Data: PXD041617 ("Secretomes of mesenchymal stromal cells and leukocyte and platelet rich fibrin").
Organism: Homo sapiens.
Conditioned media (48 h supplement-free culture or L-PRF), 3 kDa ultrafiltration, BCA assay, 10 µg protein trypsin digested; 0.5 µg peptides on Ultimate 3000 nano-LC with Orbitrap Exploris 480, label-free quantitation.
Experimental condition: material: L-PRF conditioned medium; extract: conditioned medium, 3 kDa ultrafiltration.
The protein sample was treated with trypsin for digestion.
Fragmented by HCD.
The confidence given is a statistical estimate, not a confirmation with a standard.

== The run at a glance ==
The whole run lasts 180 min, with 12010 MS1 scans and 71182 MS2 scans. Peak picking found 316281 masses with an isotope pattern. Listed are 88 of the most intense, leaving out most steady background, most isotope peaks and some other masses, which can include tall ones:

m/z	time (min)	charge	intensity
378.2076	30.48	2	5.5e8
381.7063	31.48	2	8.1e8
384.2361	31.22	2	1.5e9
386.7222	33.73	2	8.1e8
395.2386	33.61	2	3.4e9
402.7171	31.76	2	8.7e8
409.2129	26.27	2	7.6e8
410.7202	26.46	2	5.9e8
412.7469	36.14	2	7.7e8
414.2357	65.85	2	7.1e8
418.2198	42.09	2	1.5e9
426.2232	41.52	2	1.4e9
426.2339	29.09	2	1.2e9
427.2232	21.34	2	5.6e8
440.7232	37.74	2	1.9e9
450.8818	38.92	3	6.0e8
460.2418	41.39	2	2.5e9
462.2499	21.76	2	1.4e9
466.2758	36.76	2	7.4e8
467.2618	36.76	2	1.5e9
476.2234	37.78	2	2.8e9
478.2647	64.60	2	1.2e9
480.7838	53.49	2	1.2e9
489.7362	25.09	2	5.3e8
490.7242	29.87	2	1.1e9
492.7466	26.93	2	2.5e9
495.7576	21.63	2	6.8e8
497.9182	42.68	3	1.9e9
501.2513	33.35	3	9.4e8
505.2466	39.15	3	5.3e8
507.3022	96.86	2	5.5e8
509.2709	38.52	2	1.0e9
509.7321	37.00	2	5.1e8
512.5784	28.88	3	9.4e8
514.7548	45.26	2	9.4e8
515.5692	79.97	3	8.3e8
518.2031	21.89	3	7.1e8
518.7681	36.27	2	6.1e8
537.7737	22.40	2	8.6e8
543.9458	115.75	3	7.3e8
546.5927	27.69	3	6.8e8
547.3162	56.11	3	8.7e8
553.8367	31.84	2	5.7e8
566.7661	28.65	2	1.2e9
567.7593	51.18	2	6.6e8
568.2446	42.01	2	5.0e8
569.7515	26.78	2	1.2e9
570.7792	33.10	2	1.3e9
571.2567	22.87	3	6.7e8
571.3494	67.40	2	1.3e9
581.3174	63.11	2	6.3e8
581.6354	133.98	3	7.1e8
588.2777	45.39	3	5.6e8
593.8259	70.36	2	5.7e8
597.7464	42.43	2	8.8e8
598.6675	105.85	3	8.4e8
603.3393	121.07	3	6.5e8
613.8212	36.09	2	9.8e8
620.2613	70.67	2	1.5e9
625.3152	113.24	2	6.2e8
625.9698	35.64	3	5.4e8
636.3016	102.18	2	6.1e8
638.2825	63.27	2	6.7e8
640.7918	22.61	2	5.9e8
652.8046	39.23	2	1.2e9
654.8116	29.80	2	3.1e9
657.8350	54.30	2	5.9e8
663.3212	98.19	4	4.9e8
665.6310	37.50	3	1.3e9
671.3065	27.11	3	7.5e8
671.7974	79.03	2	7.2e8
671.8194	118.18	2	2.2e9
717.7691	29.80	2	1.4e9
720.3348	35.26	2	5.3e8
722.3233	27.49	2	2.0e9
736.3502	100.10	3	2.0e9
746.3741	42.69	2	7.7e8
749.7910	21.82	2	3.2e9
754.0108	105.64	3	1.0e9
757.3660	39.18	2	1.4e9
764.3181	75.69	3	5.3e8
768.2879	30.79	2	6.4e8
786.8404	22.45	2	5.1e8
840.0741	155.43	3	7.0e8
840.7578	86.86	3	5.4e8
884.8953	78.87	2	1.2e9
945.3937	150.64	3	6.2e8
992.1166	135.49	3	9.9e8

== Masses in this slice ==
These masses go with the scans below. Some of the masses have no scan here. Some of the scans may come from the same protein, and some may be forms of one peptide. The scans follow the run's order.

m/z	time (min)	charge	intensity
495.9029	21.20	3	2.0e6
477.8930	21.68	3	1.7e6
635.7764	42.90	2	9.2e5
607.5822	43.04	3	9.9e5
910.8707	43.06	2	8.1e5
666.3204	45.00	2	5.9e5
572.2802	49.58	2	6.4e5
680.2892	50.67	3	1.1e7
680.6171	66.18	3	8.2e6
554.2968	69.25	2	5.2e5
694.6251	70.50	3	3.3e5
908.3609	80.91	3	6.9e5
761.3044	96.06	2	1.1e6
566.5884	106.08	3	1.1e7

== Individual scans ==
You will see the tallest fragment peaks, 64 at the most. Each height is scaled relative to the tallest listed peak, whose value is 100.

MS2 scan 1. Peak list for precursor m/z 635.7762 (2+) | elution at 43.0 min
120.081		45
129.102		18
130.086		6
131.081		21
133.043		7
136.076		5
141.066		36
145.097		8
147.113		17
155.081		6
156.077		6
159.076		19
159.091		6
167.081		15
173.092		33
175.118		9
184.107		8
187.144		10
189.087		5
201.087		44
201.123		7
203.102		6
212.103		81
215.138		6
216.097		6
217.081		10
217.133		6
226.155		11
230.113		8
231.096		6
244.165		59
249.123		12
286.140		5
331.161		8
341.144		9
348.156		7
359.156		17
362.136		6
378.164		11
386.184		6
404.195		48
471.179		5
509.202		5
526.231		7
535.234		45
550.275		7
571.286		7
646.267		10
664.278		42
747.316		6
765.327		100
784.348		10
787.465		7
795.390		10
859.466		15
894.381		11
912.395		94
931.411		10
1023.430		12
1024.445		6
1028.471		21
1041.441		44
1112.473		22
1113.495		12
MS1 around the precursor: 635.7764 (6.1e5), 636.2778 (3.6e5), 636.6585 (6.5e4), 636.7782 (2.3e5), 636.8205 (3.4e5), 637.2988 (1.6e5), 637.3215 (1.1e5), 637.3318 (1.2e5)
Fragment matches: Imm-F = 120.081, y1-H2O = 129.102, y1-NH3 = 130.086, a2 = 131.081, Imm-C(cam) = 133.043, b2-H2O = 141.066, internal TA-CO = 145.097, y1 = 147.113, internal TA-H2O = 155.081, b2 = 159.076, internal TA = 173.092, internal AE = 201.087, internal TE-CO = 203.102, b3-H2O = 212.103, y2-H2O = 226.155, b3 = 230.113, internal TE = 231.096, y2 = 244.165, internal FT = 249.123, a4 = 331.161, b4-H2O = 341.144, internal AEF = 348.156, b4 = 359.156, internal TEM = 362.136, internal EFT = 378.164, y3-H2O = 386.184, y3 = 404.195, y4 = 535.234, y5-H2O = 646.267, y5 = 664.278, y6-H2O = 747.316, y6 = 765.327, y7-H2O = 894.381, y7 = 912.395, y8-H2O = 1023.430, y8 = 1041.441, y9 = 1112.473
Top candidate: GTAEFTEMC(cam)PK, probability 99%

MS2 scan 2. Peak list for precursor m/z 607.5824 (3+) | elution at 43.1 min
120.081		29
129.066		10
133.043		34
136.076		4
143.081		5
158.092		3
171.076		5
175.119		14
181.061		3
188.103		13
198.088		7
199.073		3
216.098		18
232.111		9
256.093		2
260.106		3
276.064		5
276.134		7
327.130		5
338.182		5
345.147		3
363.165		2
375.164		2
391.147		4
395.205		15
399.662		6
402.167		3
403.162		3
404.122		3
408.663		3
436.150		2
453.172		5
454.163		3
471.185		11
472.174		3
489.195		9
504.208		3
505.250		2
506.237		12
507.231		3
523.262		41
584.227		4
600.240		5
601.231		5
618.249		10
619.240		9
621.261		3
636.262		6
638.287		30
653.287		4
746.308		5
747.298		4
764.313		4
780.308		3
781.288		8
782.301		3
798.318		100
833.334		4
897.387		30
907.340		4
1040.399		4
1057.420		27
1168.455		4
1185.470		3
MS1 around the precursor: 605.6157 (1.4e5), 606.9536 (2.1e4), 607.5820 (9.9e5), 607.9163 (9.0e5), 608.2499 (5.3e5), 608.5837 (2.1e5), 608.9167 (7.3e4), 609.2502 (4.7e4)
Fragment matches: Imm-F = 120.081, Imm-C(cam) = 133.043, Imm-Y = 136.076, y1-NH3 = 158.092, y1 = 175.119, a2 = 188.103, b2-H2O = 198.088, b2-NH3 = 199.073, b2 = 216.098, internal C(cam)V-CO = 232.111, internal C(cam)V = 260.106, internal C(cam)D = 276.064, internal FQ = 276.134, b3-H2O = 327.130, y2 = 338.182, internal SFQ = 363.165, y6-NH3++ = 391.147, y3 = 395.205, y6++ = 399.662, b4 = 402.167, internal C(cam)DQ = 404.122, b5-H2O = 471.185, b5 = 489.195, y4-H2O = 505.250, y4-NH3 = 506.237, y4 = 523.262, b6-H2O = 618.249, b6-NH3 = 619.240, y5-NH3 = 621.261, b6 = 636.262, y5 = 638.287, b7-H2O = 746.308, b7-NH3 = 747.298, b7 = 764.313, y6-H2O = 780.308, y6-NH3 = 781.288, y6 = 798.318, y7 = 897.387, y8-NH3 = 1040.399, y8 = 1057.420, y9-NH3 = 1168.455, y9 = 1185.470
Top candidate: NTEGSFQC(cam)VC(cam)DQGYR, probability 99%

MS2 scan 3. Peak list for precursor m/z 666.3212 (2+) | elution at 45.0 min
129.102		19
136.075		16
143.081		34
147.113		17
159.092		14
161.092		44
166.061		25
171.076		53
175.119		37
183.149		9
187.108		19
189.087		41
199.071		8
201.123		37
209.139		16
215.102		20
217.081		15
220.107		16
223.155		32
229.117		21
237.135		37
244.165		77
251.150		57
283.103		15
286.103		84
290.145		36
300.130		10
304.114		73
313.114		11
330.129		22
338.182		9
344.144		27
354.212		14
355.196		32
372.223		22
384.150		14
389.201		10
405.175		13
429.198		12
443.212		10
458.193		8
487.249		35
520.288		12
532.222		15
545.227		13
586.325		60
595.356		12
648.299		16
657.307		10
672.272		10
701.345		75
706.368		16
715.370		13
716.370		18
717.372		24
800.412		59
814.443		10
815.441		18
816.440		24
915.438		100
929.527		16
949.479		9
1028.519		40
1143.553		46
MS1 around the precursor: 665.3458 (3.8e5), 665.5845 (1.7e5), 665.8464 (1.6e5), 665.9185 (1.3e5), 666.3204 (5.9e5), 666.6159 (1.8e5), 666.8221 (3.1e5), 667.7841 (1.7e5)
Fragment matches: y1-H2O = 129.102, y1 = 147.113, a2 = 161.092, b2-H2O = 171.076, internal DV-CO = 187.108, b2 = 189.087, internal TD-H2O = 199.071, internal DL-CO = 201.123, internal DV = 215.102, internal TD = 217.081, internal DL = 229.117, y2 = 244.165, b3-H2O = 286.103, b3 = 304.114, internal DVD = 330.129, internal DLD = 344.144, y3-H2O = 354.212, y3-NH3 = 355.196, y3 = 372.223, internal DVDV = 429.198, internal DLDV = 443.212, y4 = 487.249, b5 = 532.222, precursor-H2O++ = 657.307, y6 = 701.345, y7 = 800.412, y8 = 915.438, y9 = 1028.519, y10 = 1143.553
Top candidate: STDLDVDVDQPK, probability 99%

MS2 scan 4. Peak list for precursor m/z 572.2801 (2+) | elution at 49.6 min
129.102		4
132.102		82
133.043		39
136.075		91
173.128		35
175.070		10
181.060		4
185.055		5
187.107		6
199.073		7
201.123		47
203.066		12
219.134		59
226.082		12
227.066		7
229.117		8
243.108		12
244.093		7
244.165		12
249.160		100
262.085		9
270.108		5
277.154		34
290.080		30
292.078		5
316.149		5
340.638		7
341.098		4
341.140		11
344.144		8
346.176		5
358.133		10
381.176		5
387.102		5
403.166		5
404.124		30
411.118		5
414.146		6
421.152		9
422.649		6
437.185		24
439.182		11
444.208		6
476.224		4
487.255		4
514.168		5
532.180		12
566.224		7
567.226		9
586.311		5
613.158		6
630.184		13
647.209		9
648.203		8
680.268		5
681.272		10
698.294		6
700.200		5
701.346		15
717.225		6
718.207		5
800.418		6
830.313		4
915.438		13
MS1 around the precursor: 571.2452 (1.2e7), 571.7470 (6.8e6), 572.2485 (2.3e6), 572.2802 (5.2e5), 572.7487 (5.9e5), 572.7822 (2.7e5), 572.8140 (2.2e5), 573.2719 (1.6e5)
Compared with scan 3, this peptide measures about 188.08 Da lighter. Recurring here: that scan's y2, y4, y6, y7 and y8. Shifted by that mass: that scan's b5 to 344.144 (b3 here).
Fragment matches: y1-H2O = 129.102, a2 = 201.123, b2 = 229.117, y2 = 244.165, a3 = 316.149, b3 = 344.144, y4 = 487.255, y5 = 586.311, y6 = 701.346, y7 = 800.418, y8 = 915.438
Top candidate: DLDVDVDQPK, probability 90%

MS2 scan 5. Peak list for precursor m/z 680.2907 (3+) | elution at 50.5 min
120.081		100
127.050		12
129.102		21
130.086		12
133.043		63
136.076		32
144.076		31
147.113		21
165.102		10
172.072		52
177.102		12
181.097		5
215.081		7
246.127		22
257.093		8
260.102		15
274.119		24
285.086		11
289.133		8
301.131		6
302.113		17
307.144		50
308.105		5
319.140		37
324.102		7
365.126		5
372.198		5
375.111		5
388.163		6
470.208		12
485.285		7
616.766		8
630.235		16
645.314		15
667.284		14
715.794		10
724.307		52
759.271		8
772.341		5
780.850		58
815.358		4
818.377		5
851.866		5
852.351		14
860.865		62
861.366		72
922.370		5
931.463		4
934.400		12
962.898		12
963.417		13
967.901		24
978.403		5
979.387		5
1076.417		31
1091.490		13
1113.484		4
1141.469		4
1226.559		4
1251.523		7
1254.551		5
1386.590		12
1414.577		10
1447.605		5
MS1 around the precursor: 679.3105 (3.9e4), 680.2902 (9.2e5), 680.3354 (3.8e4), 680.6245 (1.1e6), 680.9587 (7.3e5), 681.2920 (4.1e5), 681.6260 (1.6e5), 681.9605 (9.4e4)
Fragment matches: Imm-F = 120.081, y1-H2O = 129.102, y1-NH3 = 130.086, Imm-C(cam) = 133.043, Imm-Y = 136.076, a2 = 144.076, y1 = 147.113, b2 = 172.072, internal C(cam)L-CO = 246.127, internal C(cam)L = 274.119, y2-H2O = 289.133, b3-H2O = 301.131, b3-NH3 = 302.113, y2 = 307.144, internal FC(cam) = 308.105, b3 = 319.140, internal C(cam)Y = 324.102, internal GFC(cam) = 365.126, internal NTR = 372.198, internal C(cam)LN = 388.163, y3 = 470.208, internal LNTR = 485.285, y9++ = 616.766, y4 = 630.235, y10++ = 667.284, y11-NH3++ = 715.794, y11++ = 724.307, y12-NH3++ = 772.341, y12++ = 780.850, y13-H2O++ = 851.866, y13-NH3++ = 852.351, y13++ = 860.865, y13++ 13C = 861.366, y14++ = 934.400, y8 = 1076.417, y11 = 1447.605
Top candidate: NGFC(cam)LNTRPGYEC(cam)YC(cam)K, probability 99%

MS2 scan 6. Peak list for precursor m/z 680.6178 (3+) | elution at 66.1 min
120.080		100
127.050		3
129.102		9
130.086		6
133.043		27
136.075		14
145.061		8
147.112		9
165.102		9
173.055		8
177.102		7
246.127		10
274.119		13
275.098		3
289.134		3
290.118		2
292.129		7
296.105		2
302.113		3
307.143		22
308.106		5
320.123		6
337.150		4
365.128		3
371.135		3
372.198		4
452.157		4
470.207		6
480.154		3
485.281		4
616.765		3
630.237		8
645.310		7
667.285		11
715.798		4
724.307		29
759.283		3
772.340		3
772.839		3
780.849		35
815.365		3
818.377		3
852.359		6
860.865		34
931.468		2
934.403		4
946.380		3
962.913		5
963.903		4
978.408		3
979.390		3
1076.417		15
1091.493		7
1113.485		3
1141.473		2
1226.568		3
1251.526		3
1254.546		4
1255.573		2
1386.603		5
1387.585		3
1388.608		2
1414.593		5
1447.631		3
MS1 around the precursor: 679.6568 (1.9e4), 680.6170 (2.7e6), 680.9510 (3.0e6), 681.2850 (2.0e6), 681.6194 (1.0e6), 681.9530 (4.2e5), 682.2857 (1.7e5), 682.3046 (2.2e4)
Compared with scan 5, the neutral mass is about 0.98 Da heavier. The peaks in common include that scan's y4, y8, y9++, y10++, y11++, y12++, y13++ and y14++. Shifted by that mass: scan 5's b2 to 173.055, b3 to 320.123.
Fragment matches: Imm-F = 120.080, y1-H2O = 129.102, y1-NH3 = 130.086, Imm-C(cam) = 133.043, Imm-Y = 136.075, a2 = 145.061, y1 = 147.112, b2 = 173.055, internal C(cam)L-CO = 246.127, internal C(cam)L = 274.119, y2-H2O = 289.134, y2-NH3 = 290.118, a3 = 292.129, b3-H2O = 302.113, y2 = 307.143, internal FC(cam) = 308.106, b3 = 320.123, internal GFC(cam) = 365.128, y5-H2O++ = 371.135, internal NTR = 372.198, a4 = 452.157, y3 = 470.207, b4 = 480.154, internal LNTR = 485.281, y9++ = 616.765, y4 = 630.237, y10++ = 667.285, y11-NH3++ = 715.798, y11++ = 724.307, y5 = 759.283, y12-NH3++ = 772.340, y12-NH3++ 13C = 772.839, y12++ = 780.849, y13-NH3++ = 852.359, y13++ = 860.865, y14++ = 934.403, y15++ = 962.913, y8 = 1076.417
Top candidate: N(deam)GFC(cam)LNTRPGYEC(cam)YC(cam)K, probability 99%

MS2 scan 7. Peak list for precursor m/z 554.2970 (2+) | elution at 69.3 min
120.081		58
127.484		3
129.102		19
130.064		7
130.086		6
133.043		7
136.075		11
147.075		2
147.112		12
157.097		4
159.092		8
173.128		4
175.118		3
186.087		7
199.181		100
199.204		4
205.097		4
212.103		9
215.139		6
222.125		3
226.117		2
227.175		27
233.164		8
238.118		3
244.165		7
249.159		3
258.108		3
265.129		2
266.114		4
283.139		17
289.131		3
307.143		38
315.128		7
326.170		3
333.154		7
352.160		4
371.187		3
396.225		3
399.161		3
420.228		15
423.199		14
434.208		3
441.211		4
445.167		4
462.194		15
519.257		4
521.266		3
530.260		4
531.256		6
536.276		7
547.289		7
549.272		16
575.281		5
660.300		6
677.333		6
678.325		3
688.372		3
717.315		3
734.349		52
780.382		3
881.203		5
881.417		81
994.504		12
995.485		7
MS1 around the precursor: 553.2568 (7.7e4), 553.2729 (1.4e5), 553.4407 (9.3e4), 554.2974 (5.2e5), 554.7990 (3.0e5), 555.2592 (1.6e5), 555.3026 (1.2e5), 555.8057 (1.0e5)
Fragment matches: Imm-F = 120.081, y1-H2O = 129.102, y1-NH3 = 130.086, Imm-C(cam) = 133.043, y1 = 147.112, internal GQ = 186.087, a2 = 199.181, internal FG = 205.097, b2 = 227.175, internal QE = 258.108, y2-H2O = 289.131, y2 = 307.143, internal GQE = 315.128, internal FGQ = 333.154, y3 = 420.228, y7++ = 441.211, y4-H2O = 531.256, y4 = 549.272, y5-NH3 = 660.300, y5 = 677.333, b6 = 688.372, y6-NH3 = 717.315, y6 = 734.349, y7 = 881.417, y8 = 994.504
Top candidate: LLFGQEIC(cam)K, probability 99%

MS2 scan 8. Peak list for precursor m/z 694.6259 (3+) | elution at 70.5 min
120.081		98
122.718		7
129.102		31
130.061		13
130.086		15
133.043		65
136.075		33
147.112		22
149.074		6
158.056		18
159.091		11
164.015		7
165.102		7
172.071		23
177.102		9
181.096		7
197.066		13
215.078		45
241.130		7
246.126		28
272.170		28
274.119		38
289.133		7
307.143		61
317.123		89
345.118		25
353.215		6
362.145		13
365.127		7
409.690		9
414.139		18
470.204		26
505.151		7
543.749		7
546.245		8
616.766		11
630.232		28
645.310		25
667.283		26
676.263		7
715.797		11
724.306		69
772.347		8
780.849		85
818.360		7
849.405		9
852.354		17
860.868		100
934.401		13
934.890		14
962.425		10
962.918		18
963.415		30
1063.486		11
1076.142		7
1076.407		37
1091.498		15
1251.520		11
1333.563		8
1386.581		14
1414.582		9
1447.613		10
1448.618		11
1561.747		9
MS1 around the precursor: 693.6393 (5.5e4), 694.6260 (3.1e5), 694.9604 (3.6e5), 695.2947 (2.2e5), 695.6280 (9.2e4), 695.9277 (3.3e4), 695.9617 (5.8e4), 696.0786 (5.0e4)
Against scan 5, the neutral mass is about 43.01 Da heavier. The peaks in common include that scan's y8, y9++, y10++, y11, y11++, y12++, y13++ and y14++. Shifted by that mass: that scan's b2 to 215.078, b3 to 362.145.
Fragment matches: Imm-F = 120.081, y1-H2O = 129.102, a1 = 130.061, y1-NH3 = 130.086, Imm-C(cam) = 133.043, Imm-Y = 136.075, y1 = 147.112, b1 = 158.056, b2-H2O = 197.066, b2 = 215.078, y2-H2O = 289.133, y2 = 307.143, b3-NH3 = 345.118, b3 = 362.145, internal GFC(cam) = 365.127, y3 = 470.204, b4-NH3 = 505.151, b9-NH3++ = 543.749, y9++ = 616.766, y4 = 630.232, y10++ = 667.283, y11-NH3++ = 715.797, y11++ = 724.306, y12-NH3++ = 772.347, y12++ = 780.849, y13-NH3++ = 852.354, y13++ = 860.868, y14++ = 934.401, y15++ = 962.918, y15++ 13C = 963.415, y8 = 1076.407, y10 = 1333.563, y11 = 1447.613, y11 13C = 1448.618
Top candidate: (carb)-NGFC(cam)LNTRPGYEC(cam)YC(cam)K, probability 80%

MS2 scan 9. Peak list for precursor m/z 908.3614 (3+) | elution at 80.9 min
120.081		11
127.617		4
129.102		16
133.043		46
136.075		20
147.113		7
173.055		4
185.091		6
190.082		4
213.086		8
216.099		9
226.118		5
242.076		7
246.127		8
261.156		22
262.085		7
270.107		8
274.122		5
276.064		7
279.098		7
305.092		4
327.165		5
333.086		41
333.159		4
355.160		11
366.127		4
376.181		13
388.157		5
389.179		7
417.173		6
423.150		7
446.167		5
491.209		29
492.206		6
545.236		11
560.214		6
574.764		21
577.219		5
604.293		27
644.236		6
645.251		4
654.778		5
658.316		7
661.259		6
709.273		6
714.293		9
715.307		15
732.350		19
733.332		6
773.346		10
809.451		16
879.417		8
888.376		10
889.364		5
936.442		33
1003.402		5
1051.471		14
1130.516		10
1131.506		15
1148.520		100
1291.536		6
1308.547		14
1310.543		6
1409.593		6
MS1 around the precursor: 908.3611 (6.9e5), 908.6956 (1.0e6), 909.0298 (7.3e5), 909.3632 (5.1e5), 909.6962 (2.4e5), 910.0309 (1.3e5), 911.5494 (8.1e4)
Fragment matches: Imm-F = 120.081, y1-H2O = 129.102, Imm-C(cam) = 133.043, Imm-Y = 136.075, y1 = 147.113, b2 = 173.055, internal PD-CO = 185.091, internal PD = 213.086, internal NT = 216.099, internal C(cam)I-CO = 246.127, y2 = 261.156, internal C(cam)T = 262.085, internal PDG = 270.107, internal C(cam)I = 274.122, internal DC(cam) = 276.064, internal YD = 279.098, a3 = 305.092, b3 = 333.086, internal SYD = 366.127, y3 = 376.181, internal PDGF = 417.173, internal GSYD = 423.150, b4 = 446.167, y4 = 491.209, internal PDGFQ = 545.236, b5 = 560.214, y10++ = 574.764, y5 = 604.293, b6-NH3 = 644.236, y11++ = 654.778, internal PDGFQL = 658.316, b6 = 661.259, b7-H2O = 714.293, y6 = 732.350, y7 = 879.417, y8 = 936.442, y9 = 1051.471, y10-H2O = 1130.516, y10 = 1148.520, y11 = 1308.547, y12 = 1409.593
Top candidate: GDC(cam)INTAGSYDC(cam)TC(cam)PDGFQLDDNK, probability 99%

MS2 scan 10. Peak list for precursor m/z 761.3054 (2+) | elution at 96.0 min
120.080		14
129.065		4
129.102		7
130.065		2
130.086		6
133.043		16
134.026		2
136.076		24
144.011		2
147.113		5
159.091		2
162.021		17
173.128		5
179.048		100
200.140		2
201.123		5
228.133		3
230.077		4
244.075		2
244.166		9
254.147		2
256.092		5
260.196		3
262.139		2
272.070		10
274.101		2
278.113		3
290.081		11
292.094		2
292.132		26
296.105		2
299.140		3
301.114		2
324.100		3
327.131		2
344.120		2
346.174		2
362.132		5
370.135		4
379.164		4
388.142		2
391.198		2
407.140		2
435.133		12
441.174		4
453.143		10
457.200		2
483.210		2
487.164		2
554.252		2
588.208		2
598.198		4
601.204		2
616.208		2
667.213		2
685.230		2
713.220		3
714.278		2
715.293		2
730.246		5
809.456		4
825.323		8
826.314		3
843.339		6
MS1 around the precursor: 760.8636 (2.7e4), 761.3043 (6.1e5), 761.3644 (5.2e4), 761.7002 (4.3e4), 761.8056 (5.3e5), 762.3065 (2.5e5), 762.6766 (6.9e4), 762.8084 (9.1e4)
Fragment matches: Imm-C(cam) = 133.043, Imm-Y = 136.076, internal SL-CO = 173.128, y1 = 179.048, internal NL-CO = 200.140, internal SL = 201.123, internal NL = 228.133, internal ND = 230.077, internal DAS-H2O = 256.092, b2-H2O = 272.070, internal DAS = 274.101, internal YN = 278.113, b2 = 290.081, y2 = 292.132, internal C(cam)Y-CO = 296.105, internal YY-CO = 299.140, internal NDA = 301.114, internal C(cam)Y = 324.100, internal YY = 327.131, y3 = 379.164, internal YNL = 391.198, b3-H2O = 435.133, internal YYN = 441.174, b3 = 453.143, internal C(cam)YY = 487.164, a4 = 588.208, b4-H2O = 598.198, internal C(cam)YYN = 601.204, b4 = 616.208, b5-NH3 = 713.220, b5 = 730.246, b6-H2O = 825.323, b6-NH3 = 826.314, b6 = 843.339
Top candidate: EC(cam)YYNLNDASLC(cam), probability 99%

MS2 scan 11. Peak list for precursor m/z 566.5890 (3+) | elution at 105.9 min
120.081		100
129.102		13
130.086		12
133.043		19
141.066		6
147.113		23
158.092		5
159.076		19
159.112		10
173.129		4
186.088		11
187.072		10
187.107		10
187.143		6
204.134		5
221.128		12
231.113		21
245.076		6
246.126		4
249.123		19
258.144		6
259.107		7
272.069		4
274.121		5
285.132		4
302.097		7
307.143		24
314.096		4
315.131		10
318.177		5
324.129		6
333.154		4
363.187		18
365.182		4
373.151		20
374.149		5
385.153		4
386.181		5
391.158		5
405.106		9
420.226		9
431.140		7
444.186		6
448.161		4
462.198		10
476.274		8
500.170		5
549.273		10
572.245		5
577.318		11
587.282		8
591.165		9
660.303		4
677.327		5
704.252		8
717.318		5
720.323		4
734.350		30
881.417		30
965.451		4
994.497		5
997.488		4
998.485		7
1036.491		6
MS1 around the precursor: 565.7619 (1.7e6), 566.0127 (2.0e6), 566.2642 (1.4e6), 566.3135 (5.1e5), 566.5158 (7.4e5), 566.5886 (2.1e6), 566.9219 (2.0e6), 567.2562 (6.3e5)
Compared with scan 7, this peptide measures about 590.17 Da heavier. Shared peaks include scan 7's y1, y2, y3, y4, y5, y6, y7 and y8.
Fragment matches: Imm-F = 120.081, y1-H2O = 129.102, y1-NH3 = 130.086, Imm-C(cam) = 133.043, y1 = 147.113, internal GQ-CO = 158.092, a2 = 159.076, internal GQ = 186.088, b2 = 187.072, internal DE = 245.076, internal C(cam)L-CO = 246.126, internal C(cam)L = 274.121, b3 = 302.097, y2 = 307.143, internal GQE = 315.131, internal FGQ = 333.154, internal DEC(cam) = 405.106, y3 = 420.226, b4 = 431.140, y4 = 549.273, b5 = 591.165, y5-NH3 = 660.303, y5 = 677.327, b6 = 704.252, y6-NH3 = 717.318, y6 = 734.350, y7 = 881.417, y8 = 994.497
Top candidate: DADEC(cam)LLFGQEIC(cam)K, probability 99%
Another precursor seems to contribute: EFNAETFTFHADIC(cam)TLSEK (4+), giving y3 = 363.187, b3 = 391.158, b4 = 462.198, y4 = 476.274, y5 = 577.318, y9 = 1036.491

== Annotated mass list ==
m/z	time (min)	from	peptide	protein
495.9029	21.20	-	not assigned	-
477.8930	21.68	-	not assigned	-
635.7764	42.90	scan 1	GTAEFTEMC(cam)PK	LTBP1
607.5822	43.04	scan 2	NTEGSFQC(cam)VC(cam)DQGYR	LTBP1
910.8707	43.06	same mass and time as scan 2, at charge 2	NTEGSFQC(cam)VC(cam)DQGYR	LTBP1
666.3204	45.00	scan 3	STDLDVDVDQPK	LTBP1
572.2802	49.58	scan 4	DLDVDVDQPK	LTBP1
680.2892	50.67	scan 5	NGFC(cam)LNTRPGYEC(cam)YC(cam)K	LTBP1
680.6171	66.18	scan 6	N(deam)GFC(cam)LNTRPGYEC(cam)YC(cam)K	LTBP1
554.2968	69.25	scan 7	LLFGQEIC(cam)K	LTBP1
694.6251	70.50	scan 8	(carb)-NGFC(cam)LNTRPGYEC(cam)YC(cam)K (uncertain)	LTBP1, if the peptide is right
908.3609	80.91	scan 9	GDC(cam)INTAGSYDC(cam)TC(cam)PDGFQLDDNK	LTBP1
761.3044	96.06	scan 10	EC(cam)YYNLNDASLC(cam)	LTBP1
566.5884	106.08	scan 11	DADEC(cam)LLFGQEIC(cam)K	LTBP1

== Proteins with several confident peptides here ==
- Scans 1, 2, 3, 4, 5, 6, 7, 9, 10 and 11: 9 peptides of Latent-transforming growth factor beta-binding protein 1 (LTBP1, Q14766). These scans cover residues 1137-1151, 1175-1198, 1332-1343, 1348-1359, 1393-1403 and 1424-1453 of its 1721 residues. Scan 8 may belong here too.